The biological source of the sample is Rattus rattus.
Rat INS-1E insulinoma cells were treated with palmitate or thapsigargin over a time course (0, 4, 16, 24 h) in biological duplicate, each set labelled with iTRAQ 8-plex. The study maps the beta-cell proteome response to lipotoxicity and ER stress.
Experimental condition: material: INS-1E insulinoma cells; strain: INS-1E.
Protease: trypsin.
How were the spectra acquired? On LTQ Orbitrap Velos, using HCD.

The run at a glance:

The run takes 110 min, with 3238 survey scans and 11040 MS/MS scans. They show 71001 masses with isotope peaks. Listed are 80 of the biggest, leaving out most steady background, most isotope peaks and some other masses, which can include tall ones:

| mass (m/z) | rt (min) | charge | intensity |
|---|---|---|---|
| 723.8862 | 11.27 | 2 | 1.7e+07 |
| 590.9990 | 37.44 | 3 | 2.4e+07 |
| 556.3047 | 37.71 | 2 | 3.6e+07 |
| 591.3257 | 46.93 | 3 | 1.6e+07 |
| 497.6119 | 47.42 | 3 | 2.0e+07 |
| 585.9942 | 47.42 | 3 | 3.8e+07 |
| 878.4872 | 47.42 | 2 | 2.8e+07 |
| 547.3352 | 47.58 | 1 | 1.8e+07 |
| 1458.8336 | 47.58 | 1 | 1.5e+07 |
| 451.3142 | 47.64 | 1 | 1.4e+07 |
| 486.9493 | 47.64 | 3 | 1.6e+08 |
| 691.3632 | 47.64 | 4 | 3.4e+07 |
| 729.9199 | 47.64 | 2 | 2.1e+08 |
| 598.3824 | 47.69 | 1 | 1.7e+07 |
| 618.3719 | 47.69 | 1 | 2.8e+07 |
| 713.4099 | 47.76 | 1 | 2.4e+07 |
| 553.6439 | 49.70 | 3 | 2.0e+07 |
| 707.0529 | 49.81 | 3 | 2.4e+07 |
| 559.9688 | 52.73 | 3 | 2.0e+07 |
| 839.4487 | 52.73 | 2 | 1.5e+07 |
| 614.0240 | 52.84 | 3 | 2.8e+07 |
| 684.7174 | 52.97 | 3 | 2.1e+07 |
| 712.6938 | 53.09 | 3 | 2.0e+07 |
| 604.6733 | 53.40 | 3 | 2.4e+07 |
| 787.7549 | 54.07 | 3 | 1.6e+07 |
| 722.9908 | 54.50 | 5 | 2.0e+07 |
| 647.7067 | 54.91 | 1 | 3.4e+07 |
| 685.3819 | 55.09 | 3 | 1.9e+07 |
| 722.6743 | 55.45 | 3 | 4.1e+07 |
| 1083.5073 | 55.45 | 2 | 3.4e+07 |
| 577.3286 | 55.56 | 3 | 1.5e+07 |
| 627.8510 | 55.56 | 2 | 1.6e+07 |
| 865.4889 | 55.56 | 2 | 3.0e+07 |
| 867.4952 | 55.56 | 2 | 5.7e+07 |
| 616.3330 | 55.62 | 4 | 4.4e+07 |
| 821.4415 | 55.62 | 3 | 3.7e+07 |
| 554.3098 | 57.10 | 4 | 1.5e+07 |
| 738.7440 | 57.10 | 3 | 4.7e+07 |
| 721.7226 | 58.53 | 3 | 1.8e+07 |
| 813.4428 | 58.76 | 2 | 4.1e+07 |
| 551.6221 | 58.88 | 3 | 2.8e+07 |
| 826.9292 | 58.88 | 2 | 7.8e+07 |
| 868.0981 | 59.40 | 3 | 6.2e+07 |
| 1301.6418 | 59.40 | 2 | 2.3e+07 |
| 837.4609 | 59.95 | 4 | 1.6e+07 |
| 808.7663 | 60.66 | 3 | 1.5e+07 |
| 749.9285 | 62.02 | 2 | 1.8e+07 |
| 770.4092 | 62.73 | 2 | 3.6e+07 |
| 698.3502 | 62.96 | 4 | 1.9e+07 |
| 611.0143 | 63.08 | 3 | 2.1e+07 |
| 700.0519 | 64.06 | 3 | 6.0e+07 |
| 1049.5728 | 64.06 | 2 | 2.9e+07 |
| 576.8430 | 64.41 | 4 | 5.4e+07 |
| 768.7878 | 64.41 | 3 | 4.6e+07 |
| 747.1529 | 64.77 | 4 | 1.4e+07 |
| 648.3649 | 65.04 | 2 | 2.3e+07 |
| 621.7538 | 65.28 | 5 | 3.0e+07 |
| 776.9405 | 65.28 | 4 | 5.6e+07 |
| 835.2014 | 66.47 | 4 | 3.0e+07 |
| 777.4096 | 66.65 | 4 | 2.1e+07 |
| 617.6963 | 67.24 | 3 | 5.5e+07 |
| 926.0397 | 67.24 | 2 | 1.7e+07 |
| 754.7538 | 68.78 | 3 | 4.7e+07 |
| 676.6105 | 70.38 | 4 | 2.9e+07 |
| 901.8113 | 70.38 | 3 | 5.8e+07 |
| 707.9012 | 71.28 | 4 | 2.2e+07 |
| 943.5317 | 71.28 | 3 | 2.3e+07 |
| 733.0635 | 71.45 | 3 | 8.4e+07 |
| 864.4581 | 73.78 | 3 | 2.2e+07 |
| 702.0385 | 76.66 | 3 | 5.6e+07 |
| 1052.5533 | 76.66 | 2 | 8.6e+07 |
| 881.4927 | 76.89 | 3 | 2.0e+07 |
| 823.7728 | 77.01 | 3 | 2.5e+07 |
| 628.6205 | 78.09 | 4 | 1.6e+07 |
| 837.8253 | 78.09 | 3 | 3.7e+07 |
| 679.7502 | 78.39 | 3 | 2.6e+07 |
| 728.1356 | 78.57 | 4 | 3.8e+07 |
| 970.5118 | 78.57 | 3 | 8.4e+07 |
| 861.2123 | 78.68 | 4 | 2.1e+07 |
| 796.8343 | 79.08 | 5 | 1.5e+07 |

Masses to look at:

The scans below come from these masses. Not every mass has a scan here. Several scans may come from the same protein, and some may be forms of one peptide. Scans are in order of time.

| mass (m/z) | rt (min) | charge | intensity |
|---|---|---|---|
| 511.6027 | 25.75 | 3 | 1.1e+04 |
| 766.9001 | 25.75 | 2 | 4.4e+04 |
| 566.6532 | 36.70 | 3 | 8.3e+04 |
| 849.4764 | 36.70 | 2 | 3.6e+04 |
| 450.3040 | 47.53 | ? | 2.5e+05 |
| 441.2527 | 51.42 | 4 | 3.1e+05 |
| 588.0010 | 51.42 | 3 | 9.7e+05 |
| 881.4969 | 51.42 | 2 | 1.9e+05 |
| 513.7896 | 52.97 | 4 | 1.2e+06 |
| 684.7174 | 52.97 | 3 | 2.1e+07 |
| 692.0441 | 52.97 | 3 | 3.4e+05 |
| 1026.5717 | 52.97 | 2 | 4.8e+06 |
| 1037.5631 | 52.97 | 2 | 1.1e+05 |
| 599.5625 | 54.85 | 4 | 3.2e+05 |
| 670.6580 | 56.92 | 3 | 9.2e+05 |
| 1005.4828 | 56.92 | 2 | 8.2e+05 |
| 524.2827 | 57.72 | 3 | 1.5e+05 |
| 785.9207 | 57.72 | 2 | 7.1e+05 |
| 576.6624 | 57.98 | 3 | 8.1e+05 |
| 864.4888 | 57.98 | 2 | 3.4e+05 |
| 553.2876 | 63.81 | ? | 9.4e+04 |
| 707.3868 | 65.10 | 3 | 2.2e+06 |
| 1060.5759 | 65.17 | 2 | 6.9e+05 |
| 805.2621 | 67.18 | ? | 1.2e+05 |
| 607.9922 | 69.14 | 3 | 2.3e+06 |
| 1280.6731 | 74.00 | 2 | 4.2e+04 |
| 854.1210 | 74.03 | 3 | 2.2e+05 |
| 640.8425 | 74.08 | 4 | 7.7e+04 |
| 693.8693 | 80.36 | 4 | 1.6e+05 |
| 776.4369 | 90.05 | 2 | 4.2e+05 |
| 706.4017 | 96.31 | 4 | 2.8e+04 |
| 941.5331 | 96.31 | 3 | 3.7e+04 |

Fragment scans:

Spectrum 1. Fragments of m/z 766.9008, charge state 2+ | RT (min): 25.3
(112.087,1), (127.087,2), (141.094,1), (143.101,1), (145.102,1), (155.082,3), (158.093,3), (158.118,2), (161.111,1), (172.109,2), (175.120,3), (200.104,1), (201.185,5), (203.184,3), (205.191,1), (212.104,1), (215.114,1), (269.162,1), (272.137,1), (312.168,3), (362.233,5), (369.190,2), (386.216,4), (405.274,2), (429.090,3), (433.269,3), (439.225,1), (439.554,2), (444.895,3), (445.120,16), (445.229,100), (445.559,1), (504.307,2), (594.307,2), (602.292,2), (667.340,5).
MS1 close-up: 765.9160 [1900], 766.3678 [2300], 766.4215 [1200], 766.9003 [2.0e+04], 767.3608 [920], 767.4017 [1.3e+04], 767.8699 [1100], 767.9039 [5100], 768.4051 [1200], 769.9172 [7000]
Best candidate: (itraq8)-GAALGAADSEGPGR
Confidence: 0.90
Peak identities:
ion	m/z
y1 +R	175.120
y4 +GPG	386.216
y6 +SE	602.292
b1 +(itraq8)-G	362.233
b2 +A	433.269
b3 +A	504.307
y1-NH3	158.093
y2-NH3	215.114
y3-NH3	312.168
y4-NH3	369.190
a2	405.274
imm. R-NH3	112.087

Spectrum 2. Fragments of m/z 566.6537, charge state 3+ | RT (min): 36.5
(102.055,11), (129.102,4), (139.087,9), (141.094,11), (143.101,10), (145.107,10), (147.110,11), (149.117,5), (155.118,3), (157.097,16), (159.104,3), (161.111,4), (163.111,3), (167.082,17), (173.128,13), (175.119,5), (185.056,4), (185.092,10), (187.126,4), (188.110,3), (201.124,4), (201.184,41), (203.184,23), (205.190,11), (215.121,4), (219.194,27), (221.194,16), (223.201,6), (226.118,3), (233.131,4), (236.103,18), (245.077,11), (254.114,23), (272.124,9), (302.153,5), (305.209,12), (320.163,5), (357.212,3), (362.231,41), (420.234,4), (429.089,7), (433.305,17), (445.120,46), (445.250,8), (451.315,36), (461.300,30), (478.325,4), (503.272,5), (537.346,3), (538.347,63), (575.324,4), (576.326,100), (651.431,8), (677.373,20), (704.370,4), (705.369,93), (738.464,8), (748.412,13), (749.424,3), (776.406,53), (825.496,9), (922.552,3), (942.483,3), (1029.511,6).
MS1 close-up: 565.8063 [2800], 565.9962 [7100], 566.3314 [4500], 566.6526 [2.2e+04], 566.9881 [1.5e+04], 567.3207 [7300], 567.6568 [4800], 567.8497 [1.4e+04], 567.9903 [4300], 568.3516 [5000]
Best candidate: (itraq8)-GVDEAPSSISK(itraq8)
Confidence: 0.99
Peak identities:
ion	m/z
y1 +K(itraq8)	451.315
y2 +S	538.347
y3 +I	651.431
y4 +S	738.464
y5 +S	825.496
y6 +P	922.552
b1 +(itraq8)-G	362.231
b2 +V	461.300
b3 +D	576.326
b4 +E	705.369
b5 +A	776.406
b7-H2O	942.483
b8-H2O	1029.511
a2	433.305
a4	677.373
a5	748.412
int. PS-CO	157.097
int. PS-H2O	167.082
int. SI-CO	173.128
int. PS	185.092
int. SI	201.124
int. DE	245.077
int. PSS-H2O	254.114
int. PSS	272.124
imm. E	102.055
cleaved tag	305.209
a5 13C	749.424

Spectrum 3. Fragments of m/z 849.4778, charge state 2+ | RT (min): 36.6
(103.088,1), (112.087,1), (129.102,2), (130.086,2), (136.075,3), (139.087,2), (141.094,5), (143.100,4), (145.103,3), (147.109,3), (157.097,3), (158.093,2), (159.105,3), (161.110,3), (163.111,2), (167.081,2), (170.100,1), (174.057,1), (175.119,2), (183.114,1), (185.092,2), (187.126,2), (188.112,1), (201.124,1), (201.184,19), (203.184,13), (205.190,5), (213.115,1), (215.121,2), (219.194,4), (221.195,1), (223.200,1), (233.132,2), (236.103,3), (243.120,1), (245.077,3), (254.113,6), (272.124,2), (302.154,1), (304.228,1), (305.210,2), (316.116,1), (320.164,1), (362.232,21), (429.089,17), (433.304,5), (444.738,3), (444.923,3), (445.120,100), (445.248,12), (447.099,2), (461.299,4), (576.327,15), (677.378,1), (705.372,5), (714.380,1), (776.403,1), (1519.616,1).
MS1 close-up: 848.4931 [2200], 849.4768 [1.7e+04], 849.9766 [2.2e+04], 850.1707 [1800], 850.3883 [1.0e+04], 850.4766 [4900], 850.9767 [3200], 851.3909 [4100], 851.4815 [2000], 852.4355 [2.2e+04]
The same neutral mass as scan 2, at another charge and at about the same time. Recurring here: that scan's b1, b2, b3, b4 and b5.
Best candidate: (itraq8)-GVDEAPSSISK(itraq8)
Confidence: 0.99
Peak identities:
ion	m/z
b1 +(itraq8)-G	362.232
b2 +V	461.299
b3 +D	576.327
b4 +E	705.372
b5 +A	776.403
a2	433.304
a4	677.378
cleaved tag	305.210

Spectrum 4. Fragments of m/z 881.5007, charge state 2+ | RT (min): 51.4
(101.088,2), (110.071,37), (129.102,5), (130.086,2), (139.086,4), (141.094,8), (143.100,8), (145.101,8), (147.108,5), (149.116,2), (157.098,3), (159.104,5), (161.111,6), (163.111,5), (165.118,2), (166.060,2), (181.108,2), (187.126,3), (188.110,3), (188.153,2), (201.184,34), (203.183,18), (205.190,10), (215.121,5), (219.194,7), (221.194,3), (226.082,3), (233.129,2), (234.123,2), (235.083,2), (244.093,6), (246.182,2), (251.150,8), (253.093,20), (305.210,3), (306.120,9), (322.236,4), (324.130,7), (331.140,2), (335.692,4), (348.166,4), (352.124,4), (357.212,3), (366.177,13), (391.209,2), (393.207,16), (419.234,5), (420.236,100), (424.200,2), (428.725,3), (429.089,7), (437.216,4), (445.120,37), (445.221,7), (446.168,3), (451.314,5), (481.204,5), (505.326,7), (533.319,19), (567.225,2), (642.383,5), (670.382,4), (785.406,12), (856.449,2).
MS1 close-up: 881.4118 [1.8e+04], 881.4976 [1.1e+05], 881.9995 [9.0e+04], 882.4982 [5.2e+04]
Best candidate: (itraq8)-DLHDAIQDVK(itraq8)
Confidence: 0.99
Peak identities:
ion	m/z
y1 +K(itraq8)	451.314
b1 +(itraq8)-D	420.236
b2 +L	533.319
b3 +H	670.382
b4 +D	785.406
b5 +A	856.449
b5 2+	428.725
a2	505.326
a3	642.383
int. HDA	324.130
int. LHD	366.177
int. LHDA	437.216
imm. H	110.071
cleaved tag	305.210

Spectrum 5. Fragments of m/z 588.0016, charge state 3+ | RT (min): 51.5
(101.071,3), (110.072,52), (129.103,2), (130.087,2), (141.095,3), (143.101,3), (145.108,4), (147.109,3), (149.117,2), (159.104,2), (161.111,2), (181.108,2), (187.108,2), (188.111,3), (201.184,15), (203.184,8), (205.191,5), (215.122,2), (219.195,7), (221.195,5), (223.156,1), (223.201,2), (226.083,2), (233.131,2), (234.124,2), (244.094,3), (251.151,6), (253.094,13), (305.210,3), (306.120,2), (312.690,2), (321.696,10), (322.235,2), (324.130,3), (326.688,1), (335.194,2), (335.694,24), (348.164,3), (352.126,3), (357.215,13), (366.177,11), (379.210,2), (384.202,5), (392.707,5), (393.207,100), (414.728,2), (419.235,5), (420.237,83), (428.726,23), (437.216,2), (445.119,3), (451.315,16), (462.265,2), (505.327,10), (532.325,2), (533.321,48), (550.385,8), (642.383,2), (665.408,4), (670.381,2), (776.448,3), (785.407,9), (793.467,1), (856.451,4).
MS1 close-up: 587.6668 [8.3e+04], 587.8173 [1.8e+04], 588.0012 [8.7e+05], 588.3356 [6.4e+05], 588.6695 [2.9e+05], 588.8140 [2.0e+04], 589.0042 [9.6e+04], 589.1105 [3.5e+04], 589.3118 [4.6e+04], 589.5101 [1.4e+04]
The same neutral mass as scan 4, in a different charge state and at about the same time. Recurring here: that scan's b1, b2, b3, b4, b5, b5 2+ and y1.
Best candidate: (itraq8)-DLHDAIQDVK(itraq8)
Confidence: 0.99
Peak identities:
ion	m/z
y1 +K(itraq8)	451.315
y2 +V	550.385
y3 +D	665.408
y4 +Q	793.467
b1 +(itraq8)-D	420.237
b2 +L	533.321
b3 +H	670.381
b3 2+	335.694
b4 +D	785.407
b4 2+	393.207
b5 +A	856.451
b5 2+	428.726
y4-NH3	776.448
b3-H2O 2+	326.688
b4-H2O 2+	384.202
a2	505.327
a3	642.383
int. LH-CO	223.156
int. QD	244.094
int. LH	251.151
int. HD	253.094
int. HDA	324.130
int. LHD	366.177
int. LHDA	437.216
imm. Q	101.071
imm. H	110.072
cleaved tag	305.210

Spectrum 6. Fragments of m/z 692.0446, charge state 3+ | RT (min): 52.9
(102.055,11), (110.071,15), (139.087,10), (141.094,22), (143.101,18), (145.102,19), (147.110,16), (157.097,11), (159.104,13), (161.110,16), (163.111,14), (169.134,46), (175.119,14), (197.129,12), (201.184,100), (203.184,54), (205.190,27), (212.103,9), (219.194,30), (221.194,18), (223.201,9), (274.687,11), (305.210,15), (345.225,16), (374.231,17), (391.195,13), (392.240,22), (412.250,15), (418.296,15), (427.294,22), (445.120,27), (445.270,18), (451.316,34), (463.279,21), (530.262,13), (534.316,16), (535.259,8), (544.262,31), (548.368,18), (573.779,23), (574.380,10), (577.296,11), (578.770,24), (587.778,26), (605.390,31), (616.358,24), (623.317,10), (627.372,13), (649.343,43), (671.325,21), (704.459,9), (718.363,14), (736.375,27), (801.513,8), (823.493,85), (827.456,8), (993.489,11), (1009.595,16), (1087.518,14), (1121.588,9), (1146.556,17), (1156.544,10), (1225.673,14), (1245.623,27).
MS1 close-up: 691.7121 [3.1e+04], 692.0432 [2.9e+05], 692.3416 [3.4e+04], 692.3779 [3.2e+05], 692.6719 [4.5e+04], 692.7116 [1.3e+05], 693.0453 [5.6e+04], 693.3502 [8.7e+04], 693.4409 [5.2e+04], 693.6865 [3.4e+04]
Best candidate: (itraq8)-SAADSISESVPVGPK(itraq8) and a sodium ion in place of a proton (+21.982 Da), position not fixed by the fragments
Confidence: 0.90
Peak identities:
ion	m/z
y1 +K(itraq8)	451.316
y2 +P	548.368
y2 2+	274.687
y3 +G	605.390
y4 +V	704.459
y5 +P	801.513
y9	1225.673
b1 +(itraq8)-S	392.240
b2 +A	463.279
b3 +A	534.316
b4 +D	649.343
b5 +S	736.375
b8 +ISE(na)	1087.518
b2-H2O	445.270
b5-H2O	718.363
b9-H2O	1156.544
cleaved tag	305.210

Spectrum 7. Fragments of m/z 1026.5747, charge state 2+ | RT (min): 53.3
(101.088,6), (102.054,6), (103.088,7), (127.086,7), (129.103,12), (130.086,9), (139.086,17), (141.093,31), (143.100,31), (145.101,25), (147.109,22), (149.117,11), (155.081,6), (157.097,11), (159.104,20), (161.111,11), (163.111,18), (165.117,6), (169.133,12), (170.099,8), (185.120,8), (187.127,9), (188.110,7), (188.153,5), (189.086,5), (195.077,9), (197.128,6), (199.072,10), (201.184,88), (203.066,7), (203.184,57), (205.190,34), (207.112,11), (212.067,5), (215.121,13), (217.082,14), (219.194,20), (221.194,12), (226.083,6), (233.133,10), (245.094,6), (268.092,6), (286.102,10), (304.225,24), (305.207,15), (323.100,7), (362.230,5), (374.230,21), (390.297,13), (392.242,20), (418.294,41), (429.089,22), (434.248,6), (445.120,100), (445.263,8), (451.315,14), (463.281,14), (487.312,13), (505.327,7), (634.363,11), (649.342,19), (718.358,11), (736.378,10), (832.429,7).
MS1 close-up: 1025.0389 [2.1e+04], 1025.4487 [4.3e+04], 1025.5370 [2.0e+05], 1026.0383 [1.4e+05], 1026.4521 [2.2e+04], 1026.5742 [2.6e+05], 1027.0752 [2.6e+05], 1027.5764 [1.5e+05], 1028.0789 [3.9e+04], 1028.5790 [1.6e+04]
Relative to scan 6, the neutral mass is about 21.98 Da lighter. The peaks in common include that scan's b1, b2, b4, b5 and y1.
Best candidate: (itraq8)-SAADSISESVPVGPK(itraq8)
Confidence: 0.90
Peak identities:
ion	m/z
y1 +K(itraq8)	451.315
b1 +(itraq8)-S	392.242
b2 +A	463.281
b4 +AD	649.342
b5 +S	736.378
b5-H2O	718.358
imm. E	102.054
cleaved tag	305.207

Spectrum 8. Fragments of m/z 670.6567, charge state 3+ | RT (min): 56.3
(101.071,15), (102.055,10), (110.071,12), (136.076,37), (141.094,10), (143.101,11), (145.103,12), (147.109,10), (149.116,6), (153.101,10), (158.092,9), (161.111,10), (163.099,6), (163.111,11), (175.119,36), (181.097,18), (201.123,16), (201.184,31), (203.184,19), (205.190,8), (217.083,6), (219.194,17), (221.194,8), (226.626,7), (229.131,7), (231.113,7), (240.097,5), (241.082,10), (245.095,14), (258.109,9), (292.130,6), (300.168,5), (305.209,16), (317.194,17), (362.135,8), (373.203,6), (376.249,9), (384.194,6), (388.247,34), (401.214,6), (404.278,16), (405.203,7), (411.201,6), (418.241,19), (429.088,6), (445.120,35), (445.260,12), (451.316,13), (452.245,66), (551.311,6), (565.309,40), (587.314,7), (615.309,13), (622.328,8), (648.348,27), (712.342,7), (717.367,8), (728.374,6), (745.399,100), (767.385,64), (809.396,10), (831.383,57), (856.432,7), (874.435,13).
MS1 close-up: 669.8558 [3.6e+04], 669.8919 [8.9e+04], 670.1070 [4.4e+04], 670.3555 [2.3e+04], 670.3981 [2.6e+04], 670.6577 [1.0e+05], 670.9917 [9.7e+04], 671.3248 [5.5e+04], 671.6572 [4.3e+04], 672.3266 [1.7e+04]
Best candidate: (itraq8)-M(ox)YTDIQEPM(ox)FTAAR
Confidence: 0.99
Peak identities:
ion	m/z
y1 +R	175.119
y3 +AA	317.194
y4 +T	418.241
y5 +F	565.309
y6 +M(ox)	712.342
y7 +P	809.396
y7 2+	405.203
b1 +(itraq8)-M(ox)	452.245
b2 +Y	615.309
b4 +TD	831.383
y1-NH3	158.092
y2-NH3	229.131
y3-NH3	300.168
y4-NH3	401.214
y6-CH4SO	648.348
y7-CH4SO	745.399
y7-CH4SO 2+	373.203
y8-CH4SO	874.435
b2-CH4SO	551.311
b4-CH4SO	767.385
a2	587.314
imm. Q	101.071
imm. E	102.055
imm. Y	136.076
cleaved tag	305.209

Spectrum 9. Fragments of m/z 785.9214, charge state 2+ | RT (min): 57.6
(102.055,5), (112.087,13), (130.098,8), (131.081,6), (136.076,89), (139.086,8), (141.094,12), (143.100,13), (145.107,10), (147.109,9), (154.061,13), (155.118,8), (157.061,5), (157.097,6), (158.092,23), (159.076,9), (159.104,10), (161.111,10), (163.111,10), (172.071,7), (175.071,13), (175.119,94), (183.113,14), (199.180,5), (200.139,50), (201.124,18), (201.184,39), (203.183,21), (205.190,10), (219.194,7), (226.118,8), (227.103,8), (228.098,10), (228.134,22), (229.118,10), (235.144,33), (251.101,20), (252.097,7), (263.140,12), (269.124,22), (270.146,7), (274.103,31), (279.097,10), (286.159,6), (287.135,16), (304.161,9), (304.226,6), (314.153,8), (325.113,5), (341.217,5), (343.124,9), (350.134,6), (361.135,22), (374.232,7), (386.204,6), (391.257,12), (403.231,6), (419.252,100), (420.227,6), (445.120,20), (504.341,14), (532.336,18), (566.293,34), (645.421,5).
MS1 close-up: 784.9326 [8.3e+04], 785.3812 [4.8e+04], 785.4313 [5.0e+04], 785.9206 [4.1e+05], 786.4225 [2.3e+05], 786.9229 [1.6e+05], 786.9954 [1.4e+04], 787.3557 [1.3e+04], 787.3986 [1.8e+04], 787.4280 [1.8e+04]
Best candidate: (itraq8)-NILSSADYVER
Confidence: 0.99
Peak identities:
ion	m/z
y1 +R	175.119
y2 +E	304.161
y3 +V	403.231
y4 +Y	566.293
b1 +(itraq8)-N	419.252
b2 +I	532.336
b3 +L	645.421
y1-NH3	158.092
y2-NH3	287.135
y3-NH3	386.204
a1	391.257
a2	504.341
int. SA-CO	131.081
int. SS-H2O	157.061
int. SA	159.076
int. SS	175.071
int. LS-H2O	183.113
int. LS	201.124
int. VE	229.118
int. YV-CO	235.144
int. DY-CO	251.101
int. YV	263.140
int. SAD	274.103
int. DY	279.097
int. ADY	350.134
int. SSAD	361.135
imm. E	102.055
imm. R-NH3	112.087
imm. Y	136.076

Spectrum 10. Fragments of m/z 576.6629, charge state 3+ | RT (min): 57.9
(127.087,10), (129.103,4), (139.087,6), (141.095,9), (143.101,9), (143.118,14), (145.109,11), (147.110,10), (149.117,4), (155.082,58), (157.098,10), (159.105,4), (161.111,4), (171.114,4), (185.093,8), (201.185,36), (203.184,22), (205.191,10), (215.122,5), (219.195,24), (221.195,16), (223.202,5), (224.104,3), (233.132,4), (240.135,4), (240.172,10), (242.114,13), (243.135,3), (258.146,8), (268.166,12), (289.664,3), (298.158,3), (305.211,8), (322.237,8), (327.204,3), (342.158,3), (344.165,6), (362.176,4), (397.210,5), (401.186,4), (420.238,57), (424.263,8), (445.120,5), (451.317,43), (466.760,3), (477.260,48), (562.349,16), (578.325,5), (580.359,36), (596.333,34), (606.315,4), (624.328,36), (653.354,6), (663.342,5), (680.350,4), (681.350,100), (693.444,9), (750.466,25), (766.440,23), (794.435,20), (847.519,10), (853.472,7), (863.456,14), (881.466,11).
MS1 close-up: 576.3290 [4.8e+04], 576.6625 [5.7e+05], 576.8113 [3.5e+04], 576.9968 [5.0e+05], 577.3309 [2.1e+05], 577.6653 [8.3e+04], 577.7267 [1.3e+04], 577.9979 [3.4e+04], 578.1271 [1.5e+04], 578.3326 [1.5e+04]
Best candidate: (itraq8)-DGFGLSPGIEK(itraq8)
Confidence: 0.99
Peak identities:
ion	m/z
y1 +K(itraq8)	451.317
y2 +E	580.359
y3 +I	693.444
y4 +G	750.466
y5 +P	847.519
y5 2+	424.263
b1 +(itraq8)-D	420.238
b2 +G	477.260
b3 +F	624.328
b4 +G	681.350
b5 +L	794.435
b6 +S	881.466
y2-H2O	562.349
b3-H2O	606.315
b4-H2O	663.342
b6-H2O	863.456
a3	596.333
a4	653.354
a5	766.440
a6	853.472
int. PG-CO	127.087
int. GL-CO	143.118
int. PG	155.082
int. SP-CO	157.098
int. GL	171.114
int. SP	185.093
int. SPG-H2O	224.104
int. GLS-H2O	240.135
int. SPG	242.114
int. IE	243.135
int. GLS	258.146
int. PGI	268.166
int. PGIE	397.210
cleaved tag	305.211

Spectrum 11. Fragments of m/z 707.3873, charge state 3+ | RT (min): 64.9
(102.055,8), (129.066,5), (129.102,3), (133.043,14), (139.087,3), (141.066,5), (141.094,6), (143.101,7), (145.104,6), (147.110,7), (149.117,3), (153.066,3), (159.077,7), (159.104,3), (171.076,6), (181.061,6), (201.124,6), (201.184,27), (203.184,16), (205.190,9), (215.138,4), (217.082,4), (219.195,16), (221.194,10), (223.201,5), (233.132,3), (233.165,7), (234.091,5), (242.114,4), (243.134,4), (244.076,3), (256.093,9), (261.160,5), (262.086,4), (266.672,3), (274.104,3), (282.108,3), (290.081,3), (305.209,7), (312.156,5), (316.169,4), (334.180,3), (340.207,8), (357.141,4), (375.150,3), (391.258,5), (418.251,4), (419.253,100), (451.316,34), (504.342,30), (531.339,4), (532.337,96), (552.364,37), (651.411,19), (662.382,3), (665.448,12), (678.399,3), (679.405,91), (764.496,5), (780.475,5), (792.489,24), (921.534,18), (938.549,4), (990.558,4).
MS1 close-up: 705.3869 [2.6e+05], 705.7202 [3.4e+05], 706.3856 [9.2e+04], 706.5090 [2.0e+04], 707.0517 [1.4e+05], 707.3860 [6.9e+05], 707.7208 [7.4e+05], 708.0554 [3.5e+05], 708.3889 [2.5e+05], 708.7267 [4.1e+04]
Best candidate: (itraq8)-NIFIEC(cam)TGTDLTK(itraq8)
Confidence: 0.99
Peak identities:
ion	m/z
y1 +K(itraq8)	451.316
y2 +T	552.364
y3 +L	665.448
y4 +D	780.475
y6 +GT	938.549
b1 +(itraq8)-N	419.253
b2 +I	532.337
b3 +F	679.405
b4 +I	792.489
b5 +E	921.534
b3-NH3	662.382
a1	391.258
a2	504.342
a3	651.411
a4	764.496
int. TG-H2O	141.066
int. TG	159.077
int. LT	215.138
int. TD	217.082
int. IF-CO	233.165
int. C(cam)T-CO	234.091
int. IE	243.134
int. C(cam)T-H2O	244.076
int. GTD-H2O	256.093
int. IF	261.160
int. C(cam)T	262.086
int. GTD	274.104
int. EC(cam)	290.081
int. TGTD	375.150
imm. E	102.055
imm. C(cam)	133.043
cleaved tag	305.209

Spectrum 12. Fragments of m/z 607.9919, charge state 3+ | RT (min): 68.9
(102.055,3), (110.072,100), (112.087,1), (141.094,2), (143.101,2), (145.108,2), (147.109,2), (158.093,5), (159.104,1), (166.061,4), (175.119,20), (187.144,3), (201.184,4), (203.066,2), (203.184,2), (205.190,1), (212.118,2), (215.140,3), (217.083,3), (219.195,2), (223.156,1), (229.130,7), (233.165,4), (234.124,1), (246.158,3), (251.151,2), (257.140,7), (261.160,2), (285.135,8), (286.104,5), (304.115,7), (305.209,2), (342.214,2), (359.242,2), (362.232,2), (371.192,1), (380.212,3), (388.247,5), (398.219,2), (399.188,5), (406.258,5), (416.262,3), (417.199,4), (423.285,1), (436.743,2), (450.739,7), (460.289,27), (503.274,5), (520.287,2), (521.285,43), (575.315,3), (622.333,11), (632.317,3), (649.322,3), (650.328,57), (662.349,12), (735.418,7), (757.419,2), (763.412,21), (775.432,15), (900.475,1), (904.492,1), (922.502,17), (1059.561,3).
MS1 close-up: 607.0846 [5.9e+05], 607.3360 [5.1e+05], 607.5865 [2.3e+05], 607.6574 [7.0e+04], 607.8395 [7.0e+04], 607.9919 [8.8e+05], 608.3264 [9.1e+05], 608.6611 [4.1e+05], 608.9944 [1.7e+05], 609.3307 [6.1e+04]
Best candidate: (itraq8)-TDEIHFLSDTLAR
Confidence: 0.99
Peak identities:
ion	m/z
y1 +R	175.119
y2 +A	246.158
y3 +L	359.242
y4 +T	460.289
y5 +D	575.315
y6 +S	662.349
y7 +L	775.432
y8 +F	922.502
y9 +H	1059.561
b1 +(itraq8)-T	406.258
b2 +D	521.285
b3 +E	650.328
b4 +I	763.412
b5 +H	900.475
b5 2+	450.739
y1-NH3	158.093
y2-NH3	229.130
y3-NH3	342.214
y7-H2O	757.419
y8-H2O	904.492
b2-H2O	503.274
b3-H2O	632.317
a3	622.333
a4	735.418
int. TL-CO	187.144
int. SD	203.066
int. TL	215.140
int. DT	217.083
int. IH-CO	223.156
int. FL-CO	233.165
int. IH	251.151
int. HF-CO	257.140
int. FL	261.160
int. HF	285.135
int. SDT-H2O	286.104
int. SDT	304.115
int. IHF	398.219
int. LSDT	417.199
imm. E	102.055
imm. H	110.072
imm. R-NH3	112.087
cleaved tag	305.209

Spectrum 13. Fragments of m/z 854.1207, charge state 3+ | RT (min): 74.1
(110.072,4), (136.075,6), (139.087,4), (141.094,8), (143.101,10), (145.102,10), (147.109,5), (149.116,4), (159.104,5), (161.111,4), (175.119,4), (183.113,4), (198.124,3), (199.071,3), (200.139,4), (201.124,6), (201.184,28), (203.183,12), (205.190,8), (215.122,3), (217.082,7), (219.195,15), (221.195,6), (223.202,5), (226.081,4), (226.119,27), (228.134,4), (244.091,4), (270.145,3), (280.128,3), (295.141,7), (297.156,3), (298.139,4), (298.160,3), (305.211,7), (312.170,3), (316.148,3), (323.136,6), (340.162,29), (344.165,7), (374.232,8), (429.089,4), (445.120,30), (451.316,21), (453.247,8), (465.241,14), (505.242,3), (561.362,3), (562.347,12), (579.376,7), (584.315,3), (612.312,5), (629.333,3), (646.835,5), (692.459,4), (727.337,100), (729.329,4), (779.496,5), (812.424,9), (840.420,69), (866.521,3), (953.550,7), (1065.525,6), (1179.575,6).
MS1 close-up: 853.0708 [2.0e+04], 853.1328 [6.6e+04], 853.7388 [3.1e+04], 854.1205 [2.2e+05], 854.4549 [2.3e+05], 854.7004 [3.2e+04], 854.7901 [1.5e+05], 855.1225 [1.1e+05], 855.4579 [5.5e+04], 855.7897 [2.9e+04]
Best candidate: (itraq8)-C(cam)FDLPQNLSEVSSSLQK(itraq8)
Confidence: 0.99
Peak identities:
ion	m/z
y1 +K(itraq8)	451.316
y2 +Q	579.376
y3 +L	692.459
y4 +S	779.496
y5 +S	866.521
y6 +S	953.550
b1 +(itraq8)-C(cam)	465.241
b2 +F	612.312
b3 +D	727.337
b4 +L	840.420
b6 +PQ	1065.525
b7 +N	1179.575
y2-H2O	561.362
y2-NH3	562.347
a2	584.315
a4	812.424
int. LS-H2O	183.113
int. PQ-CO	198.124
int. SE-H2O	199.071
int. NL-CO	200.139
int. LS	201.124
int. SE	217.082
int. PQ	226.119
int. NL	228.134
int. SEV-H2O	298.139
int. SEV	316.148
int. PQN	340.162
int. LPQN	453.247
cleaved tag	305.211

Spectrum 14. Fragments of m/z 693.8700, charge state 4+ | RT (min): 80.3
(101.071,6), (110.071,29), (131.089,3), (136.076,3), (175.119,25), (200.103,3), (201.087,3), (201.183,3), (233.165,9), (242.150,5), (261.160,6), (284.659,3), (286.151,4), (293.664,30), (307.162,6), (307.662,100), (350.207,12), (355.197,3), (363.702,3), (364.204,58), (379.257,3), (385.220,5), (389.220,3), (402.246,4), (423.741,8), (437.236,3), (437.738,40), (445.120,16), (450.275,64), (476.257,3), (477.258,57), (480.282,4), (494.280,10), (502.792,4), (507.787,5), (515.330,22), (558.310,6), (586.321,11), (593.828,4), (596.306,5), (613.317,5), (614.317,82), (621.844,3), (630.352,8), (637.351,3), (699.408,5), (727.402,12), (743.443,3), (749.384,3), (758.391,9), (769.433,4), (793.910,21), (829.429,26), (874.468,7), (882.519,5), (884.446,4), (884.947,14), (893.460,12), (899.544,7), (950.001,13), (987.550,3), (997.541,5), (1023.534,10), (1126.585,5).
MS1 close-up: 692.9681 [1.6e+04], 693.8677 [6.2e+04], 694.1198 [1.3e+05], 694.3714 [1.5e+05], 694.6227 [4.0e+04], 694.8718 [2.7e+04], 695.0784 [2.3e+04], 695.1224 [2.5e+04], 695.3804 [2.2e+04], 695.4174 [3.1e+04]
Best candidate: (itraq8)-GDHIFLQAAEGSVEDIRDIVQR
Confidence: 0.99
Peak identities:
ion	m/z
y1 +R	175.119
y3 +VQ	402.246
y4 +I	515.330
y5 +D	630.352
y7 +IR	899.544
y7 2+	450.275
y8 2+ +D	507.787
y10 2+ +VE	621.844
y13 2+ +EGS	758.391
y14 2+ +A	793.910
y15 2+ +A	829.429
y16 2+ +Q	893.460
y17 2+ +L	950.001
y18 2+ +F	1023.534
b2 +(itraq8)-GD	477.258
b3 +H	614.317
b3 2+	307.662
b4 +I	727.402
b4 2+	364.204
b5 +F	874.468
b5 2+	437.738
b6 +L	987.550
b6 2+	494.280
b7 2+ +Q	558.310
b8 2+ +A	593.828
y2-NH3	286.151
y3-NH3	385.220
y6-NH3	769.433
y7-NH3	882.519
y8-NH3	997.541
y9-NH3	1126.585
y13-H2O 2+	749.384
y16-H2O 2+	884.446
y16-NH3 2+	884.947
b3-H2O	596.306
b4-H2O 2+	355.197
a3	586.321
a4	699.408
int. QA	200.103
int. AE	201.087
int. IF-CO	233.165
int. LQ	242.150
int. IF	261.160
int. FLQ	389.220
imm. Q	101.071
imm. H	110.071

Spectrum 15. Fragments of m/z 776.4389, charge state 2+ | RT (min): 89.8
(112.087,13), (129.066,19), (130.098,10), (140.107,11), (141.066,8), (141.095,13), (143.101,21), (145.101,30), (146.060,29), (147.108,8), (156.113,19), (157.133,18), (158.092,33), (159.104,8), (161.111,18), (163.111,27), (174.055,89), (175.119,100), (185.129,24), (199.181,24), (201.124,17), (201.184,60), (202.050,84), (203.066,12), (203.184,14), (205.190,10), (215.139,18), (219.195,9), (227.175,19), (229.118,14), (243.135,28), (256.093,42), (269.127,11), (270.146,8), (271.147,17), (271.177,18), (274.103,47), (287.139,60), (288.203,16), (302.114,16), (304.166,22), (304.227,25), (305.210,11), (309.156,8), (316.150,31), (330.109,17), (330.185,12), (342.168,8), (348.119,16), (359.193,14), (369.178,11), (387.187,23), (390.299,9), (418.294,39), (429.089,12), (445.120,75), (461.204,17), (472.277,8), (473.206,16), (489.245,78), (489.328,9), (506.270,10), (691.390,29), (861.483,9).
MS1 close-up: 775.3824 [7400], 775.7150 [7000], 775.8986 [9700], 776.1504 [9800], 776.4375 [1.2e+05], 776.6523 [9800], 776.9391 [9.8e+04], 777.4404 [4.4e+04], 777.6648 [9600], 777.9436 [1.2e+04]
Best candidate: (itraq8)-LASDLLEW(diox)IR
Confidence: 0.90
Peak identities:
ion	m/z
y1 +R	175.119
y2 +I	288.203
y3 +W(diox)	506.270
y6 +LLE	861.483
b1 +(itraq8)-L	418.294
b2 +A	489.328
b4 +SD	691.390
y1-NH3	158.092
y2-NH3	271.177
y3-NH3	489.245
a1	390.299
int. ASD-H2O	256.093
int. ASD	274.103
int. SDL	316.150
int. ASDL	387.187
int. LEW(diox)	461.204
imm. R-NH3	112.087
cleaved tag	305.210

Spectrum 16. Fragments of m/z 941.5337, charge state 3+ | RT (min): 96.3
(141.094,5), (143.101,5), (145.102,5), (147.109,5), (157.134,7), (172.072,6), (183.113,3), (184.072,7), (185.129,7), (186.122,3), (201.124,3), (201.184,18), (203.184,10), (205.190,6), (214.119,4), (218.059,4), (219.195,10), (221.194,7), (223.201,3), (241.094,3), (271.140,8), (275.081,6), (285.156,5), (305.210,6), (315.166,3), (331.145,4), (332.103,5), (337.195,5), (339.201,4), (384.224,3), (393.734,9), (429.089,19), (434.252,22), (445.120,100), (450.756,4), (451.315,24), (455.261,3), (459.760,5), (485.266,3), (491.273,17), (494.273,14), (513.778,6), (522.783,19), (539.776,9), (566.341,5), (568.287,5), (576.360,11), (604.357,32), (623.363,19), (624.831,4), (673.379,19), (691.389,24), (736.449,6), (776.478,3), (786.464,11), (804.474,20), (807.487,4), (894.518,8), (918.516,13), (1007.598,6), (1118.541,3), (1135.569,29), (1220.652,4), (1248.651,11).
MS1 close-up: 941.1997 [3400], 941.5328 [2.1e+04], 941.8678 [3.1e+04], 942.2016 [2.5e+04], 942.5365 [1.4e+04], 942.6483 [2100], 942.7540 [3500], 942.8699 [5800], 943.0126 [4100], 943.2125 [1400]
Best candidate: (itraq8)-EGISINC(cam)GLLALGNVISALGDK(itraq8)
Confidence: 0.99
Peak identities:
ion	m/z
y1 +K(itraq8)	451.315
y2 +D	566.341
y3 +G	623.363
y4 +L	736.449
y5 +A	807.487
y6 +S	894.518
y7 +I	1007.598
b1 +(itraq8)-E	434.252
b2 +G	491.273
b3 +I	604.357
b4 +S	691.389
b5 +I	804.474
b6 +N	918.516
b8 +C(cam)G	1135.569
b9 +L	1248.651
b4-H2O	673.379
b5-H2O	786.464
b8-NH3	1118.541
a3	576.360
a5	776.478
a9	1220.652
int. LA-CO	157.134
int. GN	172.072
int. IS-H2O	183.113
int. LA	185.129
int. NV-CO	186.122
int. IS	201.124
int. NV	214.119
int. C(cam)G	218.059
int. GNV	271.140
int. NC(cam)	275.081
int. LGN	285.156
int. SIN	315.166
int. C(cam)GL	331.145
int. NC(cam)G	332.103
int. LGNV	384.224
cleaved tag	305.210

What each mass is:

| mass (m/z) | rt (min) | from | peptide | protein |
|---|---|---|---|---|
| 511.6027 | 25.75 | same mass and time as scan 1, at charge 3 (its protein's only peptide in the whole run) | (itraq8)-GAALGAADSEGPGR | Hcn4 (rests on one peptide) |
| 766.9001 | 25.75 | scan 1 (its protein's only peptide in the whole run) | (itraq8)-GAALGAADSEGPGR | Hcn4 (rests on one peptide) |
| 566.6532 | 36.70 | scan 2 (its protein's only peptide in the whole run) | (itraq8)-GVDEAPSSISK(itraq8) | Srcap (rests on one peptide) |
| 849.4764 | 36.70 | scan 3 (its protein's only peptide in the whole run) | (itraq8)-GVDEAPSSISK(itraq8) | Srcap (rests on one peptide) |
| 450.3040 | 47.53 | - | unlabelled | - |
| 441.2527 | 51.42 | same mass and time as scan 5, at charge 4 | (itraq8)-DLHDAIQDVK(itraq8) | Syne1 |
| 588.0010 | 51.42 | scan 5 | (itraq8)-DLHDAIQDVK(itraq8) | Syne1 |
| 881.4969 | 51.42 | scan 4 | (itraq8)-DLHDAIQDVK(itraq8) | Syne1 |
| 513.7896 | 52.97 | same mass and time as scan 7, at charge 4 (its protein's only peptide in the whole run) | (itraq8)-SAADSISESVPVGPK(itraq8) | Usp5 (rests on one peptide) |
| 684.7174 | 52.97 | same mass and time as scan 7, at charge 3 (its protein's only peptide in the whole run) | (itraq8)-SAADSISESVPVGPK(itraq8) | Usp5 (rests on one peptide) |
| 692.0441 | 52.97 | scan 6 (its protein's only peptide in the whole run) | (itraq8)-SAADSISESVPVGPK(itraq8) with a sodium ion in place of a proton (+21.982 Da) (unlocalised) | Usp5 (rests on one peptide) |
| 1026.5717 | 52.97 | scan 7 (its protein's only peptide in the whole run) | (itraq8)-SAADSISESVPVGPK(itraq8) | Usp5 (rests on one peptide) |
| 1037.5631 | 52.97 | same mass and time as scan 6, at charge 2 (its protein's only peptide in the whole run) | (itraq8)-SAADSISESVPVGPK(itraq8) with a sodium ion in place of a proton (+21.982 Da) (unlocalised) | Usp5 (rests on one peptide) |
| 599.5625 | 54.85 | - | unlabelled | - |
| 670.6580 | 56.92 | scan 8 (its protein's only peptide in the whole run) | (itraq8)-M(ox)YTDIQEPM(ox)FTAAR | Ubqln4 (rests on one peptide) |
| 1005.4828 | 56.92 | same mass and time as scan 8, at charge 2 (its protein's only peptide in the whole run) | (itraq8)-M(ox)YTDIQEPM(ox)FTAAR | Ubqln4 (rests on one peptide) |
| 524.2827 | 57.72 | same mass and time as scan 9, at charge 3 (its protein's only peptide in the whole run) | (itraq8)-NILSSADYVER | Stx4 (rests on one peptide) |
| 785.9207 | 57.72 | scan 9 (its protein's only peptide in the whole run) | (itraq8)-NILSSADYVER | Stx4 (rests on one peptide) |
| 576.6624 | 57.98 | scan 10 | (itraq8)-DGFGLSPGIEK(itraq8) | Akap9 |
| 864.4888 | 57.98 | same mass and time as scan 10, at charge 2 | (itraq8)-DGFGLSPGIEK(itraq8) | Akap9 |
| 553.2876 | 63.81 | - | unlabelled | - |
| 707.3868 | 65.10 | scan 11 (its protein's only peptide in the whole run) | (itraq8)-NIFIEC(cam)TGTDLTK(itraq8) | Farsb (rests on one peptide) |
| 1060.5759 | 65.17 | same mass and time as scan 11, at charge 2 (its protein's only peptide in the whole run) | (itraq8)-NIFIEC(cam)TGTDLTK(itraq8) | Farsb (rests on one peptide) |
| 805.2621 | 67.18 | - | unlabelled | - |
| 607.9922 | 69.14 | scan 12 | (itraq8)-TDEIHFLSDTLAR | Akap9 |
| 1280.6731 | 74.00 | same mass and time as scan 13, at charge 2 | (itraq8)-C(cam)FDLPQNLSEVSSSLQK(itraq8) | Syne1 |
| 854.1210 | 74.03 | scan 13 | (itraq8)-C(cam)FDLPQNLSEVSSSLQK(itraq8) | Syne1 |
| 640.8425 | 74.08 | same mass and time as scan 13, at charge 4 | (itraq8)-C(cam)FDLPQNLSEVSSSLQK(itraq8) | Syne1 |
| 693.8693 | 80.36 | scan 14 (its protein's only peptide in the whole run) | (itraq8)-GDHIFLQAAEGSVEDIRDIVQR | Sipa1l3 (rests on one peptide) |
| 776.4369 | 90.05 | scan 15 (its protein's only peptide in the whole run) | (itraq8)-LASDLLEW(diox)IR | Actn4 (or a close relative) (rests on one peptide) |
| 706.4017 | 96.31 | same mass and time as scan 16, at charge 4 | (itraq8)-EGISINC(cam)GLLALGNVISALGDK(itraq8) | Kif21a |
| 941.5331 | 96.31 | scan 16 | (itraq8)-EGISINC(cam)GLLALGNVISALGDK(itraq8) | Kif21a |

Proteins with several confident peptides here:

- Scans 4, 5 and 13: 2 peptides of Spectrin repeat containing nuclear envelope protein 1 (Syne1, A0ABK0LEP2, Rattus norvegicus). These scans cover residues 1896-1905 and 3078-3094 of its 8820 residues.
- Scans 10 and 12: 2 peptides of A-kinase anchoring protein 9 (Akap9, A0A0G2K548, Rattus norvegicus). These scans cover residues 3143-3155 and 3740-3750 of its 3847 residues.